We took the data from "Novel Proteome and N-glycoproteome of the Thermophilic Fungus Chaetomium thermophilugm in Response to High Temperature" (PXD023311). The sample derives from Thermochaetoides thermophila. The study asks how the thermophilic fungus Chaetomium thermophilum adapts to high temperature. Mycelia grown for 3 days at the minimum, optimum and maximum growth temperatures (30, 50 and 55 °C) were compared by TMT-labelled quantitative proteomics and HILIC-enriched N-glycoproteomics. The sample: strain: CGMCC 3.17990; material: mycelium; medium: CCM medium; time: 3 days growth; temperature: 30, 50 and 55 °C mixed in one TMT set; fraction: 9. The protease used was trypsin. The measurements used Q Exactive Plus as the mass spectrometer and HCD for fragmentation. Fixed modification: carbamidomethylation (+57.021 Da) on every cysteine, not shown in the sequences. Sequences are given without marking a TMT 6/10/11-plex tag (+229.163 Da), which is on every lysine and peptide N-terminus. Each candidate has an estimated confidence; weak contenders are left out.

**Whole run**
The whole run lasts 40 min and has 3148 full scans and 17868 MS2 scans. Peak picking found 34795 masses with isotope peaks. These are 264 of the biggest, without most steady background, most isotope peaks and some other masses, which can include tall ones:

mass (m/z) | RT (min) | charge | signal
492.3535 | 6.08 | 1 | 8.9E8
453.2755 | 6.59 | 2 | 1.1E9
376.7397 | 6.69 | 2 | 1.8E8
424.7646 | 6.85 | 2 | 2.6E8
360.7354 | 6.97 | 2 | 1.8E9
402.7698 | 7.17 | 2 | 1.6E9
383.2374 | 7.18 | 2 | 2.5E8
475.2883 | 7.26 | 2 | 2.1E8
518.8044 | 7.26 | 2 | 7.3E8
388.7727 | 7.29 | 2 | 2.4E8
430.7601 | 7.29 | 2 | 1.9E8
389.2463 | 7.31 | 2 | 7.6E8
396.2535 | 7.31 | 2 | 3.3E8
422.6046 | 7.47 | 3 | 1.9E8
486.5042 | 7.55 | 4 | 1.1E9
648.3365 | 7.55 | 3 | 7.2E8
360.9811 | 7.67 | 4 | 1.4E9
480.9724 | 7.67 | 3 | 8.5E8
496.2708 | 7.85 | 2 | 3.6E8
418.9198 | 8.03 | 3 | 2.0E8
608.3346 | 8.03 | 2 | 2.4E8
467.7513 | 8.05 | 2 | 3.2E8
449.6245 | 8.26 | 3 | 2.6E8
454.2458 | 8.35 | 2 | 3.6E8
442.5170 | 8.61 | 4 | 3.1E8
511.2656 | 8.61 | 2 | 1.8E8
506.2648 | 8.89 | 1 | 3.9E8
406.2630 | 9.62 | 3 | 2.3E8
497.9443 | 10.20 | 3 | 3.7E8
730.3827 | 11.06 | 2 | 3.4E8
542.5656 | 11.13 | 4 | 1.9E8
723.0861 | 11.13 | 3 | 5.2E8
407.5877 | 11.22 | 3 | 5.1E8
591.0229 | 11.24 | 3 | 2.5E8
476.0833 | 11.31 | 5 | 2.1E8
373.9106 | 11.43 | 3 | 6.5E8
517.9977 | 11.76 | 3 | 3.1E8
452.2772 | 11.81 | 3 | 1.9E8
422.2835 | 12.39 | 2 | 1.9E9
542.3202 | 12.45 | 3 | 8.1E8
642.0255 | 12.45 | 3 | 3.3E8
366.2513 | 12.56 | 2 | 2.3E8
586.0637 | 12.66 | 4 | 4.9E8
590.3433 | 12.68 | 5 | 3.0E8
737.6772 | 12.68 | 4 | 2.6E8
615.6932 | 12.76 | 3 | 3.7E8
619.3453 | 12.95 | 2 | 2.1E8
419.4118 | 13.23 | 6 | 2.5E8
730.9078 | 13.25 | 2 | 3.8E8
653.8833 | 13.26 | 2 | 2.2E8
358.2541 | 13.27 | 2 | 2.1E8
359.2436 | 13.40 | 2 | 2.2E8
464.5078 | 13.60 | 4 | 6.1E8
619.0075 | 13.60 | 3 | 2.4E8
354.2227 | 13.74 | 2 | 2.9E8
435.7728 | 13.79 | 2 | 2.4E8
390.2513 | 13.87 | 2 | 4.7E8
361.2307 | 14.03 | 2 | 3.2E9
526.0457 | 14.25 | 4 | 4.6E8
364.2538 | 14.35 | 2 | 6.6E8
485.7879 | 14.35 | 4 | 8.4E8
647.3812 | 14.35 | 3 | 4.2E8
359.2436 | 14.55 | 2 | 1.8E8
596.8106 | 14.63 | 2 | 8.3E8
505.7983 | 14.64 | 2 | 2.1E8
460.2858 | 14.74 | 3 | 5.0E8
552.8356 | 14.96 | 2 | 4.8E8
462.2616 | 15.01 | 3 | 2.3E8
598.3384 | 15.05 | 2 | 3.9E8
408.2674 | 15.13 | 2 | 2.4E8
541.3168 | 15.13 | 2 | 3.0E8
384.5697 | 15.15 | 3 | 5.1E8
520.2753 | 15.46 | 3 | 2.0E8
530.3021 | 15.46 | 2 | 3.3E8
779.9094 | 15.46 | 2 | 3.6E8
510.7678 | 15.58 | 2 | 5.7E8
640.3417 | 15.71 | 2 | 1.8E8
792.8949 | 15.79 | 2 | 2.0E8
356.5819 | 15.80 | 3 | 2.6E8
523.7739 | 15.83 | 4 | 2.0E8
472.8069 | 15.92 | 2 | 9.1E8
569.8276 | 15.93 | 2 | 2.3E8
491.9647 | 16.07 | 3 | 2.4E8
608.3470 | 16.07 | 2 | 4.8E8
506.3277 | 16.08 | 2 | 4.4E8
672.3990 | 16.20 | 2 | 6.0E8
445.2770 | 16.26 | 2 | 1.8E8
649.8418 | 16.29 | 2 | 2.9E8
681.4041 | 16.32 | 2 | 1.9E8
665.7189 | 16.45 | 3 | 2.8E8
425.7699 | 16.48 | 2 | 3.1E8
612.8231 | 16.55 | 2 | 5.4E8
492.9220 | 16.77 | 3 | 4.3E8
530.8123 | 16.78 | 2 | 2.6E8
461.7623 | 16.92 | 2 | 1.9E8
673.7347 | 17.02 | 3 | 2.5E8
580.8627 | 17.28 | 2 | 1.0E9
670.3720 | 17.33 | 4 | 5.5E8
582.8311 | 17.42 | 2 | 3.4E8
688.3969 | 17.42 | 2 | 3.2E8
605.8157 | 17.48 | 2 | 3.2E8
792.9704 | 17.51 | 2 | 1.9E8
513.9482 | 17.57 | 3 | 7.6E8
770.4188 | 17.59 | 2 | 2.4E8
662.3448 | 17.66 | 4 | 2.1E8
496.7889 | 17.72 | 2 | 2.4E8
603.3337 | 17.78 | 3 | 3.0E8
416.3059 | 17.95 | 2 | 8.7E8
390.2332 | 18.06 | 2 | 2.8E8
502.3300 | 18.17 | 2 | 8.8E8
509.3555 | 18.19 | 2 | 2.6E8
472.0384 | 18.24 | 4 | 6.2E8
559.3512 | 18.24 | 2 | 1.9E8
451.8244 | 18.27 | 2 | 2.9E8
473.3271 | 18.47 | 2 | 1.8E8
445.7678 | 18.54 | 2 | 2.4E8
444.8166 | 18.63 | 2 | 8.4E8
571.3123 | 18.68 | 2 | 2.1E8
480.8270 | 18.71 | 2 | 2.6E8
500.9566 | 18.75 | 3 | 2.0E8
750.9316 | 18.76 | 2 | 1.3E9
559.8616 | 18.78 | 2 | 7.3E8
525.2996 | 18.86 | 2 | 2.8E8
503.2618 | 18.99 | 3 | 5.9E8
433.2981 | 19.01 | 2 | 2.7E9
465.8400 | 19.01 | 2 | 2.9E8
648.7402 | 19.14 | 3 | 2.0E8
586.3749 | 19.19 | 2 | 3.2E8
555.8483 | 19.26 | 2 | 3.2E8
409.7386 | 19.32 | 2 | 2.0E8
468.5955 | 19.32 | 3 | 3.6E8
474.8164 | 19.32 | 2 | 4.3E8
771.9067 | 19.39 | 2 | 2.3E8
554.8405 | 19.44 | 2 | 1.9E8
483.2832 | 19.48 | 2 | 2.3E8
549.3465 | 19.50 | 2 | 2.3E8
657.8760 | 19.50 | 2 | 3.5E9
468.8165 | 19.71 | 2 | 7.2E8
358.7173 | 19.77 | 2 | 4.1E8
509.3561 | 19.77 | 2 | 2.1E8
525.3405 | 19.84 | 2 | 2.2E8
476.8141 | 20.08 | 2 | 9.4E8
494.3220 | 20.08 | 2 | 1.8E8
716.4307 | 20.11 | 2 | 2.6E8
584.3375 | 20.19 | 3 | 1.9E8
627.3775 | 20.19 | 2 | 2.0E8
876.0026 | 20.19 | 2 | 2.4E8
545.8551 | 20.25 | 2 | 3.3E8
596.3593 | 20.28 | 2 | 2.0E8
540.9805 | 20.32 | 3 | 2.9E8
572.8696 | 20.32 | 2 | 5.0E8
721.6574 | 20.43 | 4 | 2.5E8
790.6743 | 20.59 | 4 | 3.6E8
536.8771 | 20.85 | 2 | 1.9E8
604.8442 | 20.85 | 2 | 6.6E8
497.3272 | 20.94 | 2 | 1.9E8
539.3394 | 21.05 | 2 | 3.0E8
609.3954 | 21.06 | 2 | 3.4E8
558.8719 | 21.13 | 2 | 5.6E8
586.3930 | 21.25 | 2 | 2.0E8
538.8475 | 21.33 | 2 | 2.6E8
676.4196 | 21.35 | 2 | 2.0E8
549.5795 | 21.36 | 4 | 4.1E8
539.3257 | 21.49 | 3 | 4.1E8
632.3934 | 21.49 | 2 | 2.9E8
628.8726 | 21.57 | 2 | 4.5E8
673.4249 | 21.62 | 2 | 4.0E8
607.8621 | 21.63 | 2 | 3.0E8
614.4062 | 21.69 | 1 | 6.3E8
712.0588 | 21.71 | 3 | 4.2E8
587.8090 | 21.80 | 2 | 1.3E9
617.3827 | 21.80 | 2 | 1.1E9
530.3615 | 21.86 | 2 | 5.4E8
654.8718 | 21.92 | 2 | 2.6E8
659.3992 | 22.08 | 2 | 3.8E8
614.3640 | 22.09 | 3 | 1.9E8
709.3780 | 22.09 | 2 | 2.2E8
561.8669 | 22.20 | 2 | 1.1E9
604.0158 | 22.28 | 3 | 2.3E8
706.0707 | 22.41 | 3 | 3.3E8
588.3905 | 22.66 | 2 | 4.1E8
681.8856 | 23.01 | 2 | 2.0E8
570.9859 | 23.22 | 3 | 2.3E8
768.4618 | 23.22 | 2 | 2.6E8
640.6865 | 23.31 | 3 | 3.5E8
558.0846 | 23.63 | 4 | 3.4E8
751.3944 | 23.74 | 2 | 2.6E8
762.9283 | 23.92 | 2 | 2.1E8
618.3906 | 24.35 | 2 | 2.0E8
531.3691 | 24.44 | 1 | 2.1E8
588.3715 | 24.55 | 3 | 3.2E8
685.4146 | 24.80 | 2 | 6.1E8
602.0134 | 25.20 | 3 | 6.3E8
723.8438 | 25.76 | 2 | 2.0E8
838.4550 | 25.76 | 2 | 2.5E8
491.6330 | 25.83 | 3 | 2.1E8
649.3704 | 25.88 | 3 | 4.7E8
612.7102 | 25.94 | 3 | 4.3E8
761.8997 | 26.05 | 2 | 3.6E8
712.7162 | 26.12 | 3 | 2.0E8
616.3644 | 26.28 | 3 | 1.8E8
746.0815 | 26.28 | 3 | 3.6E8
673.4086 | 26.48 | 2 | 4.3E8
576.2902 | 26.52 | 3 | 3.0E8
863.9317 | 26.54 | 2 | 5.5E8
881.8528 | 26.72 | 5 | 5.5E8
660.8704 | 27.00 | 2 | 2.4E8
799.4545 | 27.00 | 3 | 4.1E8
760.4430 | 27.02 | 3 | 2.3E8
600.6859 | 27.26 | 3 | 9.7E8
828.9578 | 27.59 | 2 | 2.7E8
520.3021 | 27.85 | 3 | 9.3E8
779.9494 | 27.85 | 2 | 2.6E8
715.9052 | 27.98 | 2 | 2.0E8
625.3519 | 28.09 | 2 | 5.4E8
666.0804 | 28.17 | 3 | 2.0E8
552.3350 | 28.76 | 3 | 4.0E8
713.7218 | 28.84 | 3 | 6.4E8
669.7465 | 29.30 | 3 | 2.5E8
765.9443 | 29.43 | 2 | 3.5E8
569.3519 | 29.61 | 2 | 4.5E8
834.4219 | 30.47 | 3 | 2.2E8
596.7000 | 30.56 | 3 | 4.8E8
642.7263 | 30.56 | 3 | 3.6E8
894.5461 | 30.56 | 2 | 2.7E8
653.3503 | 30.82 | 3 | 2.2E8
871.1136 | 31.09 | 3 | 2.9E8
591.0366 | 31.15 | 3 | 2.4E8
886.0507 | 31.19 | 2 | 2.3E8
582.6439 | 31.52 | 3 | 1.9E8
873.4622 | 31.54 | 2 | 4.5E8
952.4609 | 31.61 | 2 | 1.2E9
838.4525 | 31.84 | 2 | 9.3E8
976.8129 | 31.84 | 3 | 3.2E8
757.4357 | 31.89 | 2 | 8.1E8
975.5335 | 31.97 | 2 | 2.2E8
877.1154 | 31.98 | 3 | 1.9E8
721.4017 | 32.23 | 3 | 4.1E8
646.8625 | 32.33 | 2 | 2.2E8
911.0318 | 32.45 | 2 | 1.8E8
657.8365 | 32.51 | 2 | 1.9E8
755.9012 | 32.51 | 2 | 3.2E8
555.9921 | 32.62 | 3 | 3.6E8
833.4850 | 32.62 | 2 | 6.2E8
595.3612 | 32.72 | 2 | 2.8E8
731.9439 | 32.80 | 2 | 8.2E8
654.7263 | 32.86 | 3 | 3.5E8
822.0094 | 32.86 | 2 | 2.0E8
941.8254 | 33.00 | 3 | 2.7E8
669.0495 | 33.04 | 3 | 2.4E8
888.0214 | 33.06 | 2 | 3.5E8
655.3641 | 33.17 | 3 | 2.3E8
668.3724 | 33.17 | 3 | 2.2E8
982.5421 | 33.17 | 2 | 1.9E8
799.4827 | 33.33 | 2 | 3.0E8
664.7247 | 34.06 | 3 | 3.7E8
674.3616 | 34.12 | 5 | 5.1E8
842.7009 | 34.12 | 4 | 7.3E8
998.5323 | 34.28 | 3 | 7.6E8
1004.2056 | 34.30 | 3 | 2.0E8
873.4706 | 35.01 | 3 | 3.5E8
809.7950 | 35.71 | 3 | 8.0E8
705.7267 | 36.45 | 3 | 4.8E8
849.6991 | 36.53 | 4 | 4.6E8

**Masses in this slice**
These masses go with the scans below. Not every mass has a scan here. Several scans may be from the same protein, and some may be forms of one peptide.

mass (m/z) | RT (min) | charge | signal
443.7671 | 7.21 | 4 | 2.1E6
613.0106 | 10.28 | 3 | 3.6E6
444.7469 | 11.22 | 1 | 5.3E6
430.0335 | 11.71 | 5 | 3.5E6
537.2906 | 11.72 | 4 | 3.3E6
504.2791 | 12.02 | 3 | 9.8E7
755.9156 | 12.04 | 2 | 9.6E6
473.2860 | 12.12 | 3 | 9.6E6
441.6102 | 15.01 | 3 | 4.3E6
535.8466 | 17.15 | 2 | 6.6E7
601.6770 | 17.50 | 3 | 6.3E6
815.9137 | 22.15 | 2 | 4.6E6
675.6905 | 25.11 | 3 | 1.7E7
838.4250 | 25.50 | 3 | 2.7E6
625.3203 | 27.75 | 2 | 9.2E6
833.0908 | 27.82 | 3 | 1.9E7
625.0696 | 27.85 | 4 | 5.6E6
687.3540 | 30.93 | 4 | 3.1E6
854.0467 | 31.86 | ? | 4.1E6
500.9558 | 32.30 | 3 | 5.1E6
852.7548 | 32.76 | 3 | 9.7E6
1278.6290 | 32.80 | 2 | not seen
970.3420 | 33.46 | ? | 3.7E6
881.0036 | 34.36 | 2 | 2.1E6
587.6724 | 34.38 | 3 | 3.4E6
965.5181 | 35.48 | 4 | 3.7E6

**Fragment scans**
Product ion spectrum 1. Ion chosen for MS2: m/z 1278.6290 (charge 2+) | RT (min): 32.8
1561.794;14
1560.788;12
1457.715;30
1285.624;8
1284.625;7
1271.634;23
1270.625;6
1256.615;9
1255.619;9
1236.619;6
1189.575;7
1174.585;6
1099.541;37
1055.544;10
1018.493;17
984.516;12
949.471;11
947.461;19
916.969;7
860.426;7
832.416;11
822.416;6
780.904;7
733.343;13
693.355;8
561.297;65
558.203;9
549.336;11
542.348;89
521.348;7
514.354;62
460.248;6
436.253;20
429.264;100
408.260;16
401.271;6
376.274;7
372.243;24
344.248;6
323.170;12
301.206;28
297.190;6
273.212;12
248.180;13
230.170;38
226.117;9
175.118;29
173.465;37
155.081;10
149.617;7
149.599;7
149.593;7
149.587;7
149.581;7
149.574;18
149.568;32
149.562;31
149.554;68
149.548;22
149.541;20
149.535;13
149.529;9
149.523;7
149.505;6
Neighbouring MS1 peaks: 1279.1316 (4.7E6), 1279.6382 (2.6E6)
Fragment assignments: PG internal at 155.081; y1 at 175.118; cleaved tag at 230.170; a1 at 273.212; b1 at 301.206; a2 at 344.248; b2 at 372.243; a3 at 401.271; b3 at 429.264; y4 at 460.248; a4 at 514.354; b4 at 542.348; PTEDD internal at 558.203; y5 at 561.297; y7 at 733.343; y8 at 832.416; b8 at 984.516; y9 at 1018.493; b9 at 1099.541; y11 at 1174.585; y12 at 1271.634; b10 at 1285.624; y13 at 1457.715
Match: AAGIPTEDDWPGVWVGDTGLDR (99%)
Protein: Amine oxidase domain-containing protein (CTHT_0057670, G0SCL6, Chaetomium thermophilum)

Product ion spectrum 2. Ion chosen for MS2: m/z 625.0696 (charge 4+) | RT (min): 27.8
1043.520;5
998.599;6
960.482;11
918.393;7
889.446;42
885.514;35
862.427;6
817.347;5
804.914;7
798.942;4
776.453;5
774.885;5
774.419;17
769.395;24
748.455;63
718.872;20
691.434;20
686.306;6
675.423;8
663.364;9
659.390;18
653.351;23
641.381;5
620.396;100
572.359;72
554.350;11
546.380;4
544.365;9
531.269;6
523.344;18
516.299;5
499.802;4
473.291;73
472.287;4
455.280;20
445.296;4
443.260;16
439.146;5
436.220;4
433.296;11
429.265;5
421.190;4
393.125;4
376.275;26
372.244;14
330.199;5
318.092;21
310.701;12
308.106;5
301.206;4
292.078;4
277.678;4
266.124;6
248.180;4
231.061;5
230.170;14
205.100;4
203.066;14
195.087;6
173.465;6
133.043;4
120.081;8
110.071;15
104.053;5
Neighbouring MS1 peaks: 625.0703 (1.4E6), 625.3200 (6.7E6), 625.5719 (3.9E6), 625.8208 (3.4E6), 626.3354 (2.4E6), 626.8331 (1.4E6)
Fragment assignments: immonium M at 104.053; immonium H at 110.071; immonium F at 120.081; immonium C(cam) at 133.043; HG internal at 195.087; SD internal at 203.066; cleaved tag at 230.170; DD internal at 231.061; HGA internal at 266.124; MC internal at 292.078; b1 at 301.206; CF internal at 308.106; y3^2 at 310.701; SDD internal at 318.092; b2 at 372.244; y1 at 376.275; TMC internal at 393.125; CFL internal at 421.190; MCF internal at 439.146; y6^2 at 443.260; a3 at 445.296; b3-H2O at 455.280; b3 at 473.291; y7^2 at 499.802; y2 at 523.344; a4 at 544.365; b4-H2O at 554.350; b4 at 572.359; y3 at 620.396; b5-H2O at 641.381; y9^2 at 653.351; b5 at 659.390; y4 at 691.434; y10^2 at 718.872; y5 at 748.455; y11^2 at 769.395; b6 at 774.419; y12^2 at 804.914; y13^2 at 862.427; y6 at 885.514; b7 at 889.446; b8 at 960.482; y7 at 998.599; b9-H2O at 1043.520
Match: AATVSDDATMCFLHGAPFK (99%)
Protein: Putative actin cortical patch component protein (CTHT_0046070, G0S9J1, Chaetomium thermophilum)

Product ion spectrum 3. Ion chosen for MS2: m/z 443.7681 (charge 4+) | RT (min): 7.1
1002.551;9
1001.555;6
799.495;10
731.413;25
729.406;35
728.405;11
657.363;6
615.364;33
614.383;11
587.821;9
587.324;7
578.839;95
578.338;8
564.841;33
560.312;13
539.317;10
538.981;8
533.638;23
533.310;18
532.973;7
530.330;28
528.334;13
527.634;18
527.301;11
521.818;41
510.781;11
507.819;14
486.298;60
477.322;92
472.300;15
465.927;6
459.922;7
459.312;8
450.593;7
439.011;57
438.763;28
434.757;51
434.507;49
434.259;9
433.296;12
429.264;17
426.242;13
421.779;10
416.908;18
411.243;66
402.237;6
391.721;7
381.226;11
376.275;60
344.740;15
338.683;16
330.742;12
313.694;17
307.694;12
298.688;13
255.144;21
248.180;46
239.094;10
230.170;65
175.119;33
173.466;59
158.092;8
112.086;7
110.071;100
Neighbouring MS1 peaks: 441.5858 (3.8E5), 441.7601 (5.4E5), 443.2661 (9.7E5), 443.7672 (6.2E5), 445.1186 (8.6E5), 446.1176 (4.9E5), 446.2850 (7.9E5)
Fragment assignments: immonium H at 110.071; cleaved tag at 230.170; y3-H2O^2 at 298.688; y3^2 at 307.694; b2^2 at 344.740; y1 at 376.275; y5-NH3^2 at 391.721; b4^2 at 421.779; parent-H2O^4 at 438.763; parent-NH3^4 at 439.011; y2-H2O at 459.312; y2 at 477.322; b5^2 at 486.298; b6^2 at 521.818; b7^2 at 578.839; y3 at 614.383
Match: TKPGEANHTK with an M+2 precursor (99%)
Protein: Peptidase M20 domain-containing protein 2 (CTHT_0068640, G0SH44, Chaetomium thermophilum)

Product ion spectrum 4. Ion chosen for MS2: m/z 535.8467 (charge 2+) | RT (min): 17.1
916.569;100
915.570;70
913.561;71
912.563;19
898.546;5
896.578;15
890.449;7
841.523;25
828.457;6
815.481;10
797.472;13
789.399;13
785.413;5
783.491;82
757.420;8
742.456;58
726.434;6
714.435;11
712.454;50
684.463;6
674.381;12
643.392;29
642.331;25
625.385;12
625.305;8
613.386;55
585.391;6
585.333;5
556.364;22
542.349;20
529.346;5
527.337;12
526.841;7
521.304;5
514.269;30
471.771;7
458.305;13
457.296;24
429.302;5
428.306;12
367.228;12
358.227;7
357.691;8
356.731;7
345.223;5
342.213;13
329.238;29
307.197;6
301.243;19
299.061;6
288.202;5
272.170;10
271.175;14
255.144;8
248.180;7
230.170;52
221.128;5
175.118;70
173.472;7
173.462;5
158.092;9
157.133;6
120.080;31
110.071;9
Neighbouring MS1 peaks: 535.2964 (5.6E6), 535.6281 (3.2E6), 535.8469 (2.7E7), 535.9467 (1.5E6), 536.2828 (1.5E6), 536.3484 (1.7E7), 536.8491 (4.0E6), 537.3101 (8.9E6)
Fragment assignments: y1-NH3 at 158.092; y1 at 175.118; cleaved tag at 230.170; y2-NH3 at 271.175; y2 at 288.202; a1 at 301.243; b1 at 329.238; y3-NH3 at 342.213; b2 at 428.306; y4 at 458.305; parent-H2O^2 at 526.841; parent-NH3^2 at 527.337; y5 at 529.346; b3 at 542.349; a4 at 585.391; b4 at 613.386; y6 at 643.392; a5 at 684.463; b5 at 712.454; y7 at 742.456; b6 at 783.491; b7 at 896.578
Match: VVNAVAIR (99%)
Protein: Putative actin cortical patch component protein (CTHT_0046070, G0S9J1, Chaetomium thermophilum)
Probably co-isolated: GAVVSATFQGANPR (3+), giving y2 at 272.170; b2 at 358.227; b3 at 457.296; y5 at 514.269; b4 at 556.364; y6 at 642.331; b6 at 714.435; y7 at 789.399; b7 at 815.481; y8 at 890.449

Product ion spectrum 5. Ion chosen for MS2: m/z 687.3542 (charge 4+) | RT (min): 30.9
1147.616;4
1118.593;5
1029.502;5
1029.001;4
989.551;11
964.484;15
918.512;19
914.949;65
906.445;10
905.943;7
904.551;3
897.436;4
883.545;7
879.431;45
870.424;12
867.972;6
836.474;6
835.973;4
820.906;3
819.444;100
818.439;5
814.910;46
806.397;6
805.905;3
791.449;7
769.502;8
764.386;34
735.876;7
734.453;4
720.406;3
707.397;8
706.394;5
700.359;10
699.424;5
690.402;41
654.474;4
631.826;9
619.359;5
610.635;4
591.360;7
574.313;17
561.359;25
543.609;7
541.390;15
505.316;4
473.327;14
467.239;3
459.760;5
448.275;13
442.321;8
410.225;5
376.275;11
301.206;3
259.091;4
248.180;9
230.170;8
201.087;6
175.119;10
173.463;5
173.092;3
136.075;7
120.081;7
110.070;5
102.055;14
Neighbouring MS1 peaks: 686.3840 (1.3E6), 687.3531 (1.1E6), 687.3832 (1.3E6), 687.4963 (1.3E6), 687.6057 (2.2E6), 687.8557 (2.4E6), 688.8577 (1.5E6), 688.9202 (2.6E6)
Fragment assignments: immonium E at 102.055; immonium H at 110.070; immonium F at 120.081; AE-CO internal at 173.092; y1 at 175.119; AE internal at 201.087; cleaved tag at 230.170; EE internal at 259.091; b1 at 301.206; b2 at 448.275; y12^3 at 467.239; y15^3 at 543.609; b3 at 561.359; y10^2 at 574.313; y5 at 591.360; y11^2 at 631.826; b4 at 690.402; y12^2 at 700.359; y6 at 720.406; y13^2 at 735.876; y14^2 at 764.386; a5 at 791.449; y15-H2O^2 at 805.905; y15-NH3^2 at 806.397; y15^2 at 814.910; b5 at 819.444; y16-H2O^2 at 870.424; y16^2 at 879.431; y17-H2O^2 at 905.943; y17-H2O^2 M+1 at 906.445; y17^2 at 914.949; b6 at 918.512; b7 at 989.551; y19^2 at 1029.001; y19^2 M+1 at 1029.502; b8 at 1118.593; y10 at 1147.616
Match: AFLEEVAETGAHDGRDVEGFVIR (99%)
Protein: tRNA ligase (CTHT_0034810, G0S6G2, Chaetomium thermophilum)

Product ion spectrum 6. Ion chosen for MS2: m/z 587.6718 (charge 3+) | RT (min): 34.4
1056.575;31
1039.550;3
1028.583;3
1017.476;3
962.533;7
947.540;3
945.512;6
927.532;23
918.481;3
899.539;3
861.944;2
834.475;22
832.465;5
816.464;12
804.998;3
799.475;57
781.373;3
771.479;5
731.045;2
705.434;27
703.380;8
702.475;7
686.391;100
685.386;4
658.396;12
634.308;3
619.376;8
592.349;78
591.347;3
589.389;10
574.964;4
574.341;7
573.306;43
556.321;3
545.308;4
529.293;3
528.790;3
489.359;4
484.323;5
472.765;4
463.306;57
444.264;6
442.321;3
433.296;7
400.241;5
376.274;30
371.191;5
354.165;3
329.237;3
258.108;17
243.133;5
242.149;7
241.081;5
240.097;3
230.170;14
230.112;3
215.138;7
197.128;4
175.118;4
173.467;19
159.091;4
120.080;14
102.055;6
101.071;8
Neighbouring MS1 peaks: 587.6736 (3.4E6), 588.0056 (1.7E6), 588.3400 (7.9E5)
Fragment assignments: immonium Q at 101.071; immonium E at 102.055; EI-CO internal at 215.138; QE-CO internal at 230.112; cleaved tag at 230.170; QE-H2O internal at 240.097; IQ internal at 242.149; EI internal at 243.133; QE internal at 258.108; b1 at 329.237; IQE internal at 371.191; y1 at 376.274; b2 at 444.264; y2 at 463.306; y6-H2O^2 at 472.765; a3 at 545.308; b3 at 573.306; y3-H2O at 574.341; y3 at 592.349; a4 at 658.396; b4 at 686.391; y4 at 705.434; a5 at 771.479; b5 at 799.475; y5-H2O at 816.464; y5 at 834.475; a6 at 899.539; b6 at 927.532; y6-NH3 at 945.512; y6 at 962.533; a7 at 1028.583; b7-NH3 at 1039.550; b7 at 1056.575
Match: VDEIIQEIESK (99%)
Protein: Zinc finger domain-containing protein (CTHT_0071740, G0SFQ6, Chaetomium thermophilum)

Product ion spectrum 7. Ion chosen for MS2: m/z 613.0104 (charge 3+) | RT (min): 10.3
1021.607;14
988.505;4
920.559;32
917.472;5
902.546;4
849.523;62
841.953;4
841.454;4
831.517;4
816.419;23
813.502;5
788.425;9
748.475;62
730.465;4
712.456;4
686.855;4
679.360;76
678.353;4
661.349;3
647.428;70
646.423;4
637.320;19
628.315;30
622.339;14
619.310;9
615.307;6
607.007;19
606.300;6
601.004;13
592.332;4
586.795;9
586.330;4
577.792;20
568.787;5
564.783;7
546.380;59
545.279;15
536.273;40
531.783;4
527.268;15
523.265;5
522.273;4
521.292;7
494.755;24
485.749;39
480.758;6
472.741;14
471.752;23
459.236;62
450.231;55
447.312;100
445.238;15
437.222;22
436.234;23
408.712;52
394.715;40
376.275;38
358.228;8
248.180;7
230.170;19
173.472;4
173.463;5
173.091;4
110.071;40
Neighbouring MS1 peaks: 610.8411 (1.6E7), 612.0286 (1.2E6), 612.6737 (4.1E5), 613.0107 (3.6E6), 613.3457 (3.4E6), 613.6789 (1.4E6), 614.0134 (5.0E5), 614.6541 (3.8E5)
Fragment assignments: immonium H at 110.071; TA internal at 173.091; cleaved tag at 230.170; b1 at 358.228; y1 at 376.275; b5^2 at 408.712; y2 at 447.312; b6-H2O^2 at 450.231; b6^2 at 459.236; b7-H2O^2 at 485.749; b7^2 at 494.755; b2 at 521.292; b8-H2O^2 at 536.273; b8^2 at 545.279; y3 at 546.380; b9-H2O^2 at 586.795; parent-H2O^3 at 607.007; b3 at 622.339; b10-H2O^2 at 637.320; y4 at 647.428; b4-H2O at 661.349; b4 at 679.360; b11-H2O^2 at 686.855; y5-H2O at 730.465; y5 at 748.475; a5 at 788.425; b5 at 816.419; y6-H2O at 831.517; y6 at 849.523; y7-H2O at 902.546; b6 at 917.472; y7 at 920.559; b7 at 988.505; y8 at 1021.607
Match: QYTGHTATTTVAK (99%)
Protein: Putative actin cortical patch component protein (CTHT_0046070, G0S9J1, Chaetomium thermophilum)

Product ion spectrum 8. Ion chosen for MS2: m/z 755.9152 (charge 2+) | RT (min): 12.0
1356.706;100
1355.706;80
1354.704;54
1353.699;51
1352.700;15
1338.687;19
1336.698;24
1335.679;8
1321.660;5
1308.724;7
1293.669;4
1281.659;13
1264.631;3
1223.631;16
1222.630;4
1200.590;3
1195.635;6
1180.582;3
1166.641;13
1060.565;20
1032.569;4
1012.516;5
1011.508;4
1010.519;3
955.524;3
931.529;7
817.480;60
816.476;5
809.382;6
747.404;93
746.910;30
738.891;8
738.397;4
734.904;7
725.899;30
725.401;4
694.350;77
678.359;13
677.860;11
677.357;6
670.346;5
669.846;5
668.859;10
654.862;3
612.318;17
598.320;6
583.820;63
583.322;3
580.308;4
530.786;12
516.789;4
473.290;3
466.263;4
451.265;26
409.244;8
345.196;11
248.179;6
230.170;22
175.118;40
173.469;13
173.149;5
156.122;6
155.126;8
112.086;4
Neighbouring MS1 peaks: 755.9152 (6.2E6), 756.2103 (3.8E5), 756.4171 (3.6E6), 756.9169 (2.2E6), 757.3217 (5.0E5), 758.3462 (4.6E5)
Fragment assignments: immonium R-NH3 at 112.086; y1 at 175.118; cleaved tag at 230.170; b1 at 345.196; y3 at 451.265; b4^2 at 466.263; KD internal at 473.290; b5^2 at 530.786; y4 at 580.308; y7^2 at 583.820; b6^2 at 612.318; b7^2 at 668.859; y5 at 694.350; parent-H2O^2 at 746.910; parent-NH3^2 at 747.404; y6 at 809.382; b3 at 817.480; b4 at 931.529; a5 at 1032.569; b5 at 1060.565; y7 at 1166.641; a6 at 1195.635; b6 at 1223.631
Match: DKDNEYLR (99%)
Protein: Aminomethyltransferase (CTHT_0009890, G0S0G0, Chaetomium thermophilum)

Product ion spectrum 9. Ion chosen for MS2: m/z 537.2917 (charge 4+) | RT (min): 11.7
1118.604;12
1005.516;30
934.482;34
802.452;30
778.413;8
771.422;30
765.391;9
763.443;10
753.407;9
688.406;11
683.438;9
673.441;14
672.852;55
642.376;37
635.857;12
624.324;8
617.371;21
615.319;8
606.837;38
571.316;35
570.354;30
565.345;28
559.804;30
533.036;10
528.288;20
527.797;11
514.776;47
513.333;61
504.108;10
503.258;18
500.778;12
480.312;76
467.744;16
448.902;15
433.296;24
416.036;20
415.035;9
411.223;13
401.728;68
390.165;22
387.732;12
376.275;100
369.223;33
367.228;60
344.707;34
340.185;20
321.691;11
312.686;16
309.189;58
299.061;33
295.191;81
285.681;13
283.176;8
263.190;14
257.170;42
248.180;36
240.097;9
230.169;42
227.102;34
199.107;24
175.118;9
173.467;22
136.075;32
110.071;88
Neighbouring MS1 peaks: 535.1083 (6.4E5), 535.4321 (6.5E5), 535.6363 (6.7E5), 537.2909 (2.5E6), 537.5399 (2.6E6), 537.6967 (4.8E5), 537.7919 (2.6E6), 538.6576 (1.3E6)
Fragment assignments: immonium H at 110.071; immonium Y at 136.075; PE-CO internal at 199.107; PE internal at 227.102; cleaved tag at 230.169; y2^2 at 257.170; b3^2 at 309.189; y3-H2O^2 at 312.686; y3^2 at 321.691; PEL internal at 340.185; b4^2 at 344.707; b1 at 367.228; y1 at 376.275; b5^2 at 401.728; PELA internal at 411.223; y9^3 at 448.902; y5^2 at 467.744; b2 at 480.312; y6^2 at 503.258; y2 at 513.333; b7^2 at 514.776; parent-NH3^4 at 533.036; y7^2 at 559.804; b8^2 at 571.316; b9^2 at 606.837; y8-H2O^2 at 615.319; b3 at 617.371; y8^2 at 624.324; y3 at 642.376; y9^2 at 672.852; b4 at 688.406; y4-H2O at 753.407; y11^2 at 765.391; y4 at 771.422; b5 at 802.452; y5 at 934.482; y6 at 1005.516; y7 at 1118.604
Match: HIHANPELAYEEHK (99%)
Protein: Peptidase M20 domain-containing protein 2 (CTHT_0068640, G0SH44, Chaetomium thermophilum)

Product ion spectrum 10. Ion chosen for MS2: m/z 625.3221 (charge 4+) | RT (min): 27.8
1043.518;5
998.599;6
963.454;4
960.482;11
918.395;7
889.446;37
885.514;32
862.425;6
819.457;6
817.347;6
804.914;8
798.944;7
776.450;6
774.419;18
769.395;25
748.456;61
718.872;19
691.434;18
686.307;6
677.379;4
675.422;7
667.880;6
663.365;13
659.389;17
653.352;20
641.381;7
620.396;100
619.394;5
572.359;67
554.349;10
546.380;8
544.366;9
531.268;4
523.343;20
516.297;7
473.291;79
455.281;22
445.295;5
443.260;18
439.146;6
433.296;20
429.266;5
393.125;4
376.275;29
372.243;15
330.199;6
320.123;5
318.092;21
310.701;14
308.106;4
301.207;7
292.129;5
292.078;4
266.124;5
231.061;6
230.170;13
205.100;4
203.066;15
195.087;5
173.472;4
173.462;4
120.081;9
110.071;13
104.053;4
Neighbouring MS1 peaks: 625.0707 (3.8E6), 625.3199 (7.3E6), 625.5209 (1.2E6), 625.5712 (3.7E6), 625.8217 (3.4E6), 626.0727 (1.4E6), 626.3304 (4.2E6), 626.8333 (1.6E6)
Fragment assignments: immonium M at 104.053; immonium H at 110.071; immonium F at 120.081; HG internal at 195.087; SD internal at 203.066; cleaved tag at 230.170; DD internal at 231.061; HGA internal at 266.124; MC internal at 292.078; b1 at 301.207; CF internal at 308.106; y3^2 at 310.701; SDD internal at 318.092; b2 at 372.243; y1 at 376.275; TMC internal at 393.125; MCF internal at 439.146; y6^2 at 443.260; a3 at 445.295; b3-H2O at 455.281; b3 at 473.291; y2 at 523.343; a4 at 544.366; b4-H2O at 554.349; b4 at 572.359; y3 at 620.396; b5-H2O at 641.381; y9^2 at 653.352; b5 at 659.389; y4 at 691.434; y10^2 at 718.872; y5 at 748.456; y11^2 at 769.395; b6 at 774.419; y12^2 at 804.914; y13^2 at 862.425; y6 at 885.514; b7 at 889.446; b8 at 960.482; y15^2 at 963.454; y7 at 998.599; b9-H2O at 1043.518
Match: AATVSDDATMCFLHGAPFK with an M+1 precursor (99%)
Protein: Putative actin cortical patch component protein (CTHT_0046070, G0S9J1, Chaetomium thermophilum)

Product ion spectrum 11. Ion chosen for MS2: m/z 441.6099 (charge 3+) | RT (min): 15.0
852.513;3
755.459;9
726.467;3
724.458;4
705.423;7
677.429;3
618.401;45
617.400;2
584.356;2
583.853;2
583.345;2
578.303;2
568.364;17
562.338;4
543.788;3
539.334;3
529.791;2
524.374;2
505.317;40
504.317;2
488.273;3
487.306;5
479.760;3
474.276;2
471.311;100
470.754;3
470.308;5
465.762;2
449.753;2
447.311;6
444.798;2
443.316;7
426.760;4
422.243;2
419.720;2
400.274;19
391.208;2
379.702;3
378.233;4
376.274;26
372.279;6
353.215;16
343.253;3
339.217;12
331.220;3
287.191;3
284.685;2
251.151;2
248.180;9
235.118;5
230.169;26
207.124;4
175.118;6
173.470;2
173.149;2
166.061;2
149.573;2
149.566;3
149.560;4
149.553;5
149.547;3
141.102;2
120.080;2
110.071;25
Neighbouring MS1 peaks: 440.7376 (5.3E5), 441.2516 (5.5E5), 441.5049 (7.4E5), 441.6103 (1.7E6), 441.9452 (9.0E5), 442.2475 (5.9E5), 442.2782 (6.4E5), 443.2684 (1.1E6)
Fragment assignments: immonium H at 110.071; PH-CO internal at 207.124; cleaved tag at 230.169; PH internal at 235.118; HL internal at 251.151; b1 at 287.191; b5^2 at 353.215; a2 at 372.279; y1 at 376.274; y4^2 at 378.233; b2 at 400.274; y5^2 at 426.760; a3 at 443.316; b3 at 471.311; b7^2 at 474.276; y2-H2O at 487.306; y2 at 505.317; b4 at 568.364; y3 at 618.401; a5 at 677.429; b5 at 705.423; y4 at 755.459; y5 at 852.513
Match: GLAPHLEK (99%)
Protein: Ribosomal protein L19 (CTHT_0047080, G0S9T3, Chaetomium thermophilum)

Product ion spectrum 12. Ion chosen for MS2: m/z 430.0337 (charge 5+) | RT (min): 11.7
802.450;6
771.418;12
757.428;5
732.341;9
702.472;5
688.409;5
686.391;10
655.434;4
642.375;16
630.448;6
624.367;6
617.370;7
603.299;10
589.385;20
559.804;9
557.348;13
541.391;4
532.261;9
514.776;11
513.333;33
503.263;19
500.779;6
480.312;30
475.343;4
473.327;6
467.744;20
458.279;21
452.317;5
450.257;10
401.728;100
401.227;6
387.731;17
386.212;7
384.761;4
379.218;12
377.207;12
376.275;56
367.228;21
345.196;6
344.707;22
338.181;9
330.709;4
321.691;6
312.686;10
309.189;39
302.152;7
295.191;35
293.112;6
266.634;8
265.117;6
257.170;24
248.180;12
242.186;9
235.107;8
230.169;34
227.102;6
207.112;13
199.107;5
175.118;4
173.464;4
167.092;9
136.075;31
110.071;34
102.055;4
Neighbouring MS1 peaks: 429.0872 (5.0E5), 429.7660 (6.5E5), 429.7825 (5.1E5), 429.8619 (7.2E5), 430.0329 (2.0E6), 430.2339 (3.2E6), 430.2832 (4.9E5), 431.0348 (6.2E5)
Same neutral mass as scan 9, in a different charge state and at about the same time. Recurring here: scan 9's y2, y2^2, y3, y3^2, y4, y5^2, y6^2 and y7^2.
Fragment assignments: immonium E at 102.055; immonium H at 110.071; immonium Y at 136.075; PE-CO internal at 199.107; AY-CO internal at 207.112; PE internal at 227.102; cleaved tag at 230.169; AY internal at 235.107; y2^2 at 257.170; YE-CO internal at 265.117; YE internal at 293.112; b3^2 at 309.189; y3-H2O^2 at 312.686; y3^2 at 321.691; b4^2 at 344.707; b1 at 367.228; y1 at 376.275; y4-H2O^2 at 377.207; y4^2 at 386.212; b5^2 at 401.728; b6^2 at 450.257; a2 at 452.317; y5^2 at 467.744; b2 at 480.312; y6^2 at 503.263; y2 at 513.333; b7^2 at 514.776; y7^2 at 559.804; b3 at 617.370; y3-H2O at 624.367; y3 at 642.375; b4 at 688.409; y4 at 771.418; b5 at 802.450
Match: HIHANPELAYEEHK (99%)
Protein: Peptidase M20 domain-containing protein 2 (CTHT_0068640, G0SH44, Chaetomium thermophilum)

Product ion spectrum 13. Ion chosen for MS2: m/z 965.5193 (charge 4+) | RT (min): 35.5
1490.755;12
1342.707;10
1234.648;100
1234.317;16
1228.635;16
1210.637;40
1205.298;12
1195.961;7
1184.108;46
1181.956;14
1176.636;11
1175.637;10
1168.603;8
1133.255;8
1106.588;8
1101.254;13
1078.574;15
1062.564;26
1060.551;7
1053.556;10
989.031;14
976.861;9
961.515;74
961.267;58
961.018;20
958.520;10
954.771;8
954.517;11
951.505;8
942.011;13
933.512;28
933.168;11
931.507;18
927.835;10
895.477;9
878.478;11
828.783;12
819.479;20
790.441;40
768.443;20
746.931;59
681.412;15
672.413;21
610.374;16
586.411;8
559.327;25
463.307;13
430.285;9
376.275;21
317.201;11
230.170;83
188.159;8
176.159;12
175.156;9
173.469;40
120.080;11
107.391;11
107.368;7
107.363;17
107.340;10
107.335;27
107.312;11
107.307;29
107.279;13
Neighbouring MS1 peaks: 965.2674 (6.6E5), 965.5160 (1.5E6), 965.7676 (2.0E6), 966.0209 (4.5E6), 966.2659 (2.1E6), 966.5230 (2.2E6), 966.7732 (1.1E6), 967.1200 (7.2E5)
Fragment assignments: none made
Match: not identified

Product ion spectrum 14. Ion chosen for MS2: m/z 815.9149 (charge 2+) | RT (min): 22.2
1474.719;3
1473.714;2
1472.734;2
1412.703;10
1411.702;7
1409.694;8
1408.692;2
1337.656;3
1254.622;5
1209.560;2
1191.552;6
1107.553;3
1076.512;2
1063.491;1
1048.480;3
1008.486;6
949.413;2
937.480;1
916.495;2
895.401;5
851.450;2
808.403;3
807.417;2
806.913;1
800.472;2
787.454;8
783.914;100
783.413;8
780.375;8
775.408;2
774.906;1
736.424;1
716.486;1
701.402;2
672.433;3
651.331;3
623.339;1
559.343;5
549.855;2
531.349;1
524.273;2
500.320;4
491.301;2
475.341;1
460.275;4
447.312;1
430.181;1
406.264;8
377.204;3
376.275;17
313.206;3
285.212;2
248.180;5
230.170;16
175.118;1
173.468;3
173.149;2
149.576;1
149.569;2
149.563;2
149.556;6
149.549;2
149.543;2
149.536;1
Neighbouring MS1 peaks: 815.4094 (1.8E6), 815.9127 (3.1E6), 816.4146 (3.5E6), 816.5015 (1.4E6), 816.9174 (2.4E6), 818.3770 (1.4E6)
Fragment assignments: cleaved tag at 230.170; y1 at 376.275; b1 at 377.204; b2-CH4SO at 460.275; y2 at 491.301; b2 at 524.273; b3-CH4SO at 559.343; b3 at 623.339; y3 at 651.331; b4 at 736.424; y4 at 780.375; parent-CH4SO^2 at 783.914; b5-CH4SO at 787.454; parent-H2O^2 at 806.913; parent-H2O^2 M+1 at 807.417; b5 at 851.450; y5 at 895.401; b6-CH4SO at 916.495; y6 at 1008.486; y7 at 1107.553; b8-CH4SO at 1191.552; y8 at 1254.622
Match: M[Oxidation]FVLDECDK (99%)
Protein: ATP-dependent RNA helicase SUB2 (CTHT_0012740, G0S189, Chaetomium thermophilum)

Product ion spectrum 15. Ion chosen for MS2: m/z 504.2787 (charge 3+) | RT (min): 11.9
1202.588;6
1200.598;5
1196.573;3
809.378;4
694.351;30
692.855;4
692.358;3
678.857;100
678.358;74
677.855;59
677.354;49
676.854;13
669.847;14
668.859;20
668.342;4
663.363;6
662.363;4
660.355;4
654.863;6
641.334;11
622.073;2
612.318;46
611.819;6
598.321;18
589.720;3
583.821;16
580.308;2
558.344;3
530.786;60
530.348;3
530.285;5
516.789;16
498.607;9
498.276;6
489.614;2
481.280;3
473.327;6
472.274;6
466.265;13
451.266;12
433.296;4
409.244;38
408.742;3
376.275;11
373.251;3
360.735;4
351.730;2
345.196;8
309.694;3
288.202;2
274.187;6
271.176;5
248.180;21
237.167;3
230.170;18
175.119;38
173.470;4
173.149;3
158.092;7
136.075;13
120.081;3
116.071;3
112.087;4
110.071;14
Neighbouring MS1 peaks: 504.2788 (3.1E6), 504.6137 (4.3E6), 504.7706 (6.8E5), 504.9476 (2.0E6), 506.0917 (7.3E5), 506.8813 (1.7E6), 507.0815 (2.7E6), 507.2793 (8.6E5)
Same neutral mass as scan 8, at another charge and at about the same time. Shared peaks include scan 8's b6^2, b7^2, y1, y3, y4, y5, y6 and y7^2.
Fragment assignments: immonium R-NH3 at 112.087; immonium Y at 136.075; y1-NH3 at 158.092; y1 at 175.119; cleaved tag at 230.170; y2-NH3 at 271.176; y2 at 288.202; b1 at 345.196; b2^2 at 351.730; b3^2 at 409.244; y3 at 451.266; b4^2 at 466.265; parent-H2O^3 at 498.276; parent-NH3^3 at 498.607; b5^2 at 530.786; y4 at 580.308; y7^2 at 583.821; b6^2 at 612.318; b7^2 at 668.859; y5 at 694.351; y6 at 809.378
Match: DKDNEYLR (99%)
Protein: Aminomethyltransferase (CTHT_0009890, G0S0G0, Chaetomium thermophilum)

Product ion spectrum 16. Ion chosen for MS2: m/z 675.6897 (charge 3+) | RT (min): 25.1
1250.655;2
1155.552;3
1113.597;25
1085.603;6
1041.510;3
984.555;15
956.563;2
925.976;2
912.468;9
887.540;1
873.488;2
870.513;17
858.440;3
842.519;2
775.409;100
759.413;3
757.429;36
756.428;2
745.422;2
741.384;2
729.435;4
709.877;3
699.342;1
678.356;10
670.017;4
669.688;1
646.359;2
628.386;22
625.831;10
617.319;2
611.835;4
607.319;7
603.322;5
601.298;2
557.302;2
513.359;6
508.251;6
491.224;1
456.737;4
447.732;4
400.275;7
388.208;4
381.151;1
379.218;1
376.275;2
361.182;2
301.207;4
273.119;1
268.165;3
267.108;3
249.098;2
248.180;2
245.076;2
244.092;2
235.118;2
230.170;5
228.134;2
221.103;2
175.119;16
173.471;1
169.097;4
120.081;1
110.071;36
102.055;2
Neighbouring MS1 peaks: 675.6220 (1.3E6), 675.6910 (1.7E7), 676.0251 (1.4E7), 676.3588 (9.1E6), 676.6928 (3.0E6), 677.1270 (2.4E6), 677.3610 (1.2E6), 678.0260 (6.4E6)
Fragment assignments: immonium E at 102.055; immonium H at 110.071; immonium F at 120.081; PA internal at 169.097; y1 at 175.119; LN internal at 228.134; cleaved tag at 230.170; HP internal at 235.118; NE internal at 244.092; DE internal at 245.076; EH-H2O internal at 249.098; EH internal at 267.108; PAV internal at 268.165; y2-NH3 at 273.119; b1 at 301.207; y3 at 361.182; NEH internal at 381.151; y7^2 at 388.208; b2 at 400.275; y8-H2O^2 at 447.732; y8^2 at 456.737; y4-NH3 at 491.224; y4 at 508.251; b3 at 513.359; PAVFAD internal at 601.298; y5 at 607.319; b9-NH3^2 at 617.319; b9^2 at 625.831; b4 at 628.386; parent-H2O^3 at 669.688; parent-NH3^3 at 670.017; y6 at 678.356; y12^2 at 699.342; b11^2 at 709.877; a5 at 729.435; b5 at 757.429; b12^2 at 759.413; y7 at 775.409; a6 at 842.519; b6 at 870.513; y8 at 912.468; b15^2 at 925.976; a7 at 956.563; b7 at 984.555; y9 at 1041.510; a8 at 1085.603; b8 at 1113.597; y10 at 1155.552; b9 at 1250.655
Match: AVLDELNEHPAVFADR (99%)
Protein: tRNA ligase (CTHT_0034810, G0S6G2, Chaetomium thermophilum)

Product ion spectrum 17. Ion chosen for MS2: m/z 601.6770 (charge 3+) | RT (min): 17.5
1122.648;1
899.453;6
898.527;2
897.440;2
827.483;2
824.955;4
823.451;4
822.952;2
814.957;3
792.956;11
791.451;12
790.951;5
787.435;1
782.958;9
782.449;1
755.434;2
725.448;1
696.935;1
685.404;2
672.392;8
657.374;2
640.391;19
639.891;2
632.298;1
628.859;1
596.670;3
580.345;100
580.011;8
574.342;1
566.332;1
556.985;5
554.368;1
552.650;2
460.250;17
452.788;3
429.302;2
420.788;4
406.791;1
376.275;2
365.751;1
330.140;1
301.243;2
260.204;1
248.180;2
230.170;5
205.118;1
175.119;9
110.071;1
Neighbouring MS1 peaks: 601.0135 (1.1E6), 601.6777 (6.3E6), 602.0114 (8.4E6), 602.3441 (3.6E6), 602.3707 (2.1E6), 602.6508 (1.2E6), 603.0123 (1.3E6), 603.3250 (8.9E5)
Fragment assignments: y1 at 175.119; cleaved tag at 230.170; y3-NH3 at 330.140; b4^2 at 452.788; y4 at 460.250; parent-CH4SO^3 at 580.345; y10^2 at 628.859; y6 at 632.298; b9^2 at 672.392; y11^2 at 685.404; b12^2 at 814.957; y9 at 899.453
Match: GM[Oxidation]LKPGLGDIGDR (99%)
Protein: uracil phosphoribosyltransferase (CTHT_0026710, G0S6M2, Chaetomium thermophilum)

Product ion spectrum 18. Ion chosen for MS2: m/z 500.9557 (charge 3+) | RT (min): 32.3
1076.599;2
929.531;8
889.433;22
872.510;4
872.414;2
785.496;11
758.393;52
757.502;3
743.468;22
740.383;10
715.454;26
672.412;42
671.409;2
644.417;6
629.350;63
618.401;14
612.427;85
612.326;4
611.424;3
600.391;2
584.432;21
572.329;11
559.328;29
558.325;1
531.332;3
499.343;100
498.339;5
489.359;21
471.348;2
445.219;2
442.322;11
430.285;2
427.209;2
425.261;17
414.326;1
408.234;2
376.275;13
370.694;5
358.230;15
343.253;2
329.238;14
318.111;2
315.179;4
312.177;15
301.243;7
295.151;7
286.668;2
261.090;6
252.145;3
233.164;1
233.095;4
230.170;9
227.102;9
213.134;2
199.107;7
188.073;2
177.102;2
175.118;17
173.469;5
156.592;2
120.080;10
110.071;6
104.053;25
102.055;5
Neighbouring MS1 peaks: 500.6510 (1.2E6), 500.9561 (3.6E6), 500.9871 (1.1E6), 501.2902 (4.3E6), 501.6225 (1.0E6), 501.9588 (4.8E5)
Fragment assignments: immonium E at 102.055; immonium M at 104.053; immonium H at 110.071; immonium F at 120.080; y2^2 at 156.592; y1 at 175.118; y3^2 at 213.134; cleaved tag at 230.170; ME-CO internal at 233.095; ME internal at 261.090; y4^2 at 286.668; y2-NH3 at 295.151; a1 at 301.243; y2 at 312.177; y5^2 at 315.179; MEG internal at 318.111; b1 at 329.238; y6-H2O^2 at 370.694; y3-NH3 at 408.234; a2 at 414.326; y3 at 425.261; b2 at 442.322; y7^2 at 445.219; a3 at 471.348; b3 at 499.343; y4 at 572.329; a4 at 584.432; y5-NH3 at 612.326; b4 at 612.427; y5 at 629.350; y6-H2O at 740.383; b5 at 743.468; y6 at 758.393; y7-NH3 at 872.414; b6 at 872.510; y7 at 889.433; b7 at 929.531; b8 at 1076.599
Match: VIGIMEGFIHR (99%)
Protein: tRNA ligase (CTHT_0034810, G0S6G2, Chaetomium thermophilum)

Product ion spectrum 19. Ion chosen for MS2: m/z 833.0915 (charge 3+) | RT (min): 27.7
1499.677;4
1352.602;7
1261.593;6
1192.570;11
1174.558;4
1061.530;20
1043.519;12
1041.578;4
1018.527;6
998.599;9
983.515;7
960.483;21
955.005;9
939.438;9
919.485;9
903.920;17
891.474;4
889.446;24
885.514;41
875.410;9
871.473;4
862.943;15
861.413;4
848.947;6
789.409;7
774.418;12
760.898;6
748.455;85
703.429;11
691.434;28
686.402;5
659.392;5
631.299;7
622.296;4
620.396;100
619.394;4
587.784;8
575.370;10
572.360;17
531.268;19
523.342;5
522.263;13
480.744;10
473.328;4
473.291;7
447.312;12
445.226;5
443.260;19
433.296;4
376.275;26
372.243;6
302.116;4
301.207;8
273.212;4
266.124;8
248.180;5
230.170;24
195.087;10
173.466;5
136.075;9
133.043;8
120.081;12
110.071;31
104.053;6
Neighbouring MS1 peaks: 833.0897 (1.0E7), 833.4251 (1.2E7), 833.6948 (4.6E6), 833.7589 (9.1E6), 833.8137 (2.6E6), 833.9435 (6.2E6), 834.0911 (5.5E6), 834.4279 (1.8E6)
The same neutral mass as scan 2, in a different charge state and at about the same time. The peaks in common include scan 2's y1, y2, y3, y4, y5, y6, y6^2 and y7.
Fragment assignments: immonium M at 104.053; immonium H at 110.071; immonium F at 120.081; immonium C(cam) at 133.043; HG internal at 195.087; cleaved tag at 230.170; HGA internal at 266.124; a1 at 273.212; b1 at 301.207; b2 at 372.243; y1 at 376.275; y6^2 at 443.260; b3 at 473.291; y2 at 523.342; b4 at 572.360; y3 at 620.396; b5 at 659.392; y4 at 691.434; y5 at 748.455; b6 at 774.418; b14^2 at 875.410; y6 at 885.514; b7 at 889.446; b15^2 at 903.920; b16^2 at 939.438; b8 at 960.483; y7 at 998.599; b9-H2O at 1043.519; b9 at 1061.530; b10-H2O at 1174.558; b10 at 1192.570; b11 at 1352.602; b12 at 1499.677
Match: AATVSDDATMCFLHGAPFK (99%)
Protein: Putative actin cortical patch component protein (CTHT_0046070, G0S9J1, Chaetomium thermophilum)

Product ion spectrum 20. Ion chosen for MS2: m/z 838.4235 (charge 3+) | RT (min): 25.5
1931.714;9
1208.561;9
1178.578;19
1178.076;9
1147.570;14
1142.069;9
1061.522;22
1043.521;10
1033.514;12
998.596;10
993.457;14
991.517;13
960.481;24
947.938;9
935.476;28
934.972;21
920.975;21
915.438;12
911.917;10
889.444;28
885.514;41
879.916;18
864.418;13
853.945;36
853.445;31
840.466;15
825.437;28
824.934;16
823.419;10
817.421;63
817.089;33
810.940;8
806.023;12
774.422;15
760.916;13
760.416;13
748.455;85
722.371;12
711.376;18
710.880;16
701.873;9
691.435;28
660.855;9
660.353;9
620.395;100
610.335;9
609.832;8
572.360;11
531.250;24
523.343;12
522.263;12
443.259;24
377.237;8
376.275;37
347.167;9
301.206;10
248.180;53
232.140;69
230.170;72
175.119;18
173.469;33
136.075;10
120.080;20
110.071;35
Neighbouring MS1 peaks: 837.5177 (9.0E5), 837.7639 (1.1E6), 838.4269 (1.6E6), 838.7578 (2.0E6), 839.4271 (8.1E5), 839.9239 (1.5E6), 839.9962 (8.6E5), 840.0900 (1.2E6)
Relative to scan 19, the neutral mass is about 16.00 Da heavier. Recurring here: that scan's y1, y2, y3, y4, y5, y6, y6^2 and y7. Moved by the same mass, divided by the ion's charge: that scan's b10 to 1208.561, b15^2 to 911.917.
Fragment assignments: immonium H at 110.071; immonium F at 120.080; cleaved tag at 230.170; b1 at 301.206; y1 at 376.275; y6^2 at 443.259; y2 at 523.343; b4 at 572.360; y3 at 620.395; y4 at 691.435; y5 at 748.455; b6 at 774.422; parent-CH4SO^3 at 817.089; parent-CH4SO^3 M+1 at 817.421; y6 at 885.514; b7 at 889.444; b15^2 at 911.917; b8 at 960.481; y7 at 998.596; b9-H2O at 1043.521; b9 at 1061.522; b10 at 1208.561
Match: AATVSDDATM[Oxidation]CFLHGAPFK (99%)
Protein: Putative actin cortical patch component protein (CTHT_0046070, G0S9J1, Chaetomium thermophilum)

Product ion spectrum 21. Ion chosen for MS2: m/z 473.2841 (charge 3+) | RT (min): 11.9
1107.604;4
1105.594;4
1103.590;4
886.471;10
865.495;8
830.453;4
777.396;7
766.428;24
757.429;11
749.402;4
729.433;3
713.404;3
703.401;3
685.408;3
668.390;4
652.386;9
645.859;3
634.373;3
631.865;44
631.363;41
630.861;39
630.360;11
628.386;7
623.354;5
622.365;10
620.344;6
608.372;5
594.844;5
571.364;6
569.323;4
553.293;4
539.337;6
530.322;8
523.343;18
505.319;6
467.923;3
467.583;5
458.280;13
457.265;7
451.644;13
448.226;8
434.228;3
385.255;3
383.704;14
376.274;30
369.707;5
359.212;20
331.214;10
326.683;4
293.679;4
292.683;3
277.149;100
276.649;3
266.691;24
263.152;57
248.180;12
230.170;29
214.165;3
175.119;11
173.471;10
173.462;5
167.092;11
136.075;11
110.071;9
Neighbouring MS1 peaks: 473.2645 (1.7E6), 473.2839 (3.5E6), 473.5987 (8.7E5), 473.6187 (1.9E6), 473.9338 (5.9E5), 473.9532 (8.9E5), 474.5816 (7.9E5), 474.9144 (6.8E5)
Fragment assignments: y1 at 175.119; cleaved tag at 230.170; y2^2 at 266.691; y3^2 at 331.214; b1 at 359.212; b2 at 458.280; y7^2 at 530.322; b3 at 571.364; b7^2 at 622.365; b4 at 628.386; a5 at 729.433; b5 at 757.429; y5-NH3 at 830.453; b6 at 886.471
Match: EVLGEEKR (99%)
Protein: Ribosomal protein L19 (CTHT_0047080, G0S9T3, Chaetomium thermophilum)

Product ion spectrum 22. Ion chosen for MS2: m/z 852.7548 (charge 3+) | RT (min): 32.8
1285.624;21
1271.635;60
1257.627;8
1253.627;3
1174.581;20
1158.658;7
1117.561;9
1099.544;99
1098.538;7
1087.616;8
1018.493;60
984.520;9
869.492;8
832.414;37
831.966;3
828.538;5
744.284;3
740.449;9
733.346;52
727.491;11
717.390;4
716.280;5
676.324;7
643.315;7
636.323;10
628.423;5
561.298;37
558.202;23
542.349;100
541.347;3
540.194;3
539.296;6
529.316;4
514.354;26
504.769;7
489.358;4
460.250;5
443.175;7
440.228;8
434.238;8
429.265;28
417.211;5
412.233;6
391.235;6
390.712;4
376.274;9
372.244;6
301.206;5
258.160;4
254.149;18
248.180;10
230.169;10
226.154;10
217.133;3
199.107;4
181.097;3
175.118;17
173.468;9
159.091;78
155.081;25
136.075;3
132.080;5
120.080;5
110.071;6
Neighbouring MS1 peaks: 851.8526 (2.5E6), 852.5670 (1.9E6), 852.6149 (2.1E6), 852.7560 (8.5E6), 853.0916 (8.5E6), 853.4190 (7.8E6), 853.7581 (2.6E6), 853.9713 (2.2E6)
The same neutral mass as scan 1, in a different charge state and at about the same time. The peaks in common include scan 1's y1, y4, y5, y7, y8, y9, y11 and y12.
Fragment assignments: PG internal at 155.081; immonium W at 159.091; y1 at 175.118; PT-H2O internal at 181.097; PT internal at 199.107; cleaved tag at 230.169; PGV internal at 254.149; b1 at 301.206; b2 at 372.244; b3 at 429.265; WPGV internal at 440.228; PTED internal at 443.175; y4 at 460.250; a4 at 514.354; PGVWV internal at 539.296; b4 at 542.349; PTEDD internal at 558.202; y5 at 561.298; y12^2 at 636.323; y6 at 676.324; y7 at 733.346; b6 at 740.449; PTEDDW internal at 744.284; y8 at 832.414; b7 at 869.492; b8 at 984.520; y9 at 1018.493; b9 at 1099.544; y10 at 1117.561; y11 at 1174.581; y12-H2O at 1253.627; a10 at 1257.627; y12 at 1271.635; b10 at 1285.624
Match: AAGIPTEDDWPGVWVGDTGLDR (99%)
Protein: Amine oxidase domain-containing protein (CTHT_0057670, G0SCL6, Chaetomium thermophilum)

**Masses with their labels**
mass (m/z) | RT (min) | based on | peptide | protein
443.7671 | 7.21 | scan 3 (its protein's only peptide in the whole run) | TKPGEANHTK with an M+2 precursor | Peptidase M20 domain-containing protein 2 (G0SH44) (rests on one peptide)
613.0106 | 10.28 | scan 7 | QYTGHTATTTVAK | Putative actin cortical patch component protein (G0S9J1)
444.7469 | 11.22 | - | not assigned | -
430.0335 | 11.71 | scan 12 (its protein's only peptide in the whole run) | HIHANPELAYEEHK | Peptidase M20 domain-containing protein 2 (G0SH44) (rests on one peptide)
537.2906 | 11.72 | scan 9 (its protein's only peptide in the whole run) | HIHANPELAYEEHK | Peptidase M20 domain-containing protein 2 (G0SH44) (rests on one peptide)
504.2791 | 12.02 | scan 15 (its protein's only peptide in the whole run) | DKDNEYLR | Aminomethyltransferase (G0S0G0) (rests on one peptide)
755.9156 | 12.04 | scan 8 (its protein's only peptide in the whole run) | DKDNEYLR | Aminomethyltransferase (G0S0G0) (rests on one peptide)
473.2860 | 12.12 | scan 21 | EVLGEEKR | Ribosomal protein L19 (G0S9T3)
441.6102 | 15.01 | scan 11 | GLAPHLEK | Ribosomal protein L19 (G0S9T3)
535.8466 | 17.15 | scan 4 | VVNAVAIR | Putative actin cortical patch component protein (G0S9J1)
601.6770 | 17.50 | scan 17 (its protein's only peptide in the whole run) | GM[Oxidation]LKPGLGDIGDR | uracil phosphoribosyltransferase (G0S6M2) (rests on one peptide)
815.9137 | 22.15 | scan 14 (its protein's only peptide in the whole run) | M[Oxidation]FVLDECDK | ATP-dependent RNA helicase SUB2 (G0S189) (rests on one peptide)
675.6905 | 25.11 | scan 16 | AVLDELNEHPAVFADR | tRNA ligase (G0S6G2)
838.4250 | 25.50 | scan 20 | AATVSDDATM[Oxidation]CFLHGAPFK | Putative actin cortical patch component protein (G0S9J1)
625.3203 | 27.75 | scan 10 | AATVSDDATMCFLHGAPFK with an M+1 precursor | Putative actin cortical patch component protein (G0S9J1)
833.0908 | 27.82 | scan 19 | AATVSDDATMCFLHGAPFK | Putative actin cortical patch component protein (G0S9J1)
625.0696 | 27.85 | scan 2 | AATVSDDATMCFLHGAPFK | Putative actin cortical patch component protein (G0S9J1)
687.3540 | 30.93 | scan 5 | AFLEEVAETGAHDGRDVEGFVIR | tRNA ligase (G0S6G2)
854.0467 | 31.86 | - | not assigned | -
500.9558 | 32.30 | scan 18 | VIGIMEGFIHR | tRNA ligase (G0S6G2)
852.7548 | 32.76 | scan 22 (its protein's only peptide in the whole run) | AAGIPTEDDWPGVWVGDTGLDR | Amine oxidase domain-containing protein (G0SCL6) (rests on one peptide)
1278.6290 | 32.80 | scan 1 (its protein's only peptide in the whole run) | AAGIPTEDDWPGVWVGDTGLDR | Amine oxidase domain-containing protein (G0SCL6) (rests on one peptide)
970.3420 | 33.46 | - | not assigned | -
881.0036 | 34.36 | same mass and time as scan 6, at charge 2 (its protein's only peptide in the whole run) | VDEIIQEIESK | Zinc finger domain-containing protein (G0SFQ6) (rests on one peptide)
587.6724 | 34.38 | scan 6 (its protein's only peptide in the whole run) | VDEIIQEIESK | Zinc finger domain-containing protein (G0SFQ6) (rests on one peptide)
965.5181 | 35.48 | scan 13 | not assigned | -

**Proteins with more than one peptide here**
- Scans 2, 4, 7, 10, 19 and 20: 3 peptides of Putative actin cortical patch component protein (CTHT_0046070, G0S9J1, Chaetomium thermophilum). These scans cover residues 53-65, 147-154 and 161-179 of its 613 residues.
- Scans 3, 9 and 12: 2 peptides of Peptidase M20 domain-containing protein 2 (CTHT_0068640, G0SH44, Chaetomium thermophilum). These scans cover residues 27-40 and 343-352 of its 406 residues.
- Scans 5, 16 and 18: 3 peptides of tRNA ligase (CTHT_0034810, G0S6G2, Chaetomium thermophilum). These scans cover residues 283-305, 463-478 and 542-552 of its 846 residues.
- Scans 11 and 21: 2 peptides of Ribosomal protein L19 (CTHT_0047080, G0S9T3, Chaetomium thermophilum). These scans cover residues 1223-1230 and 1853-1860 of its 2898 residues.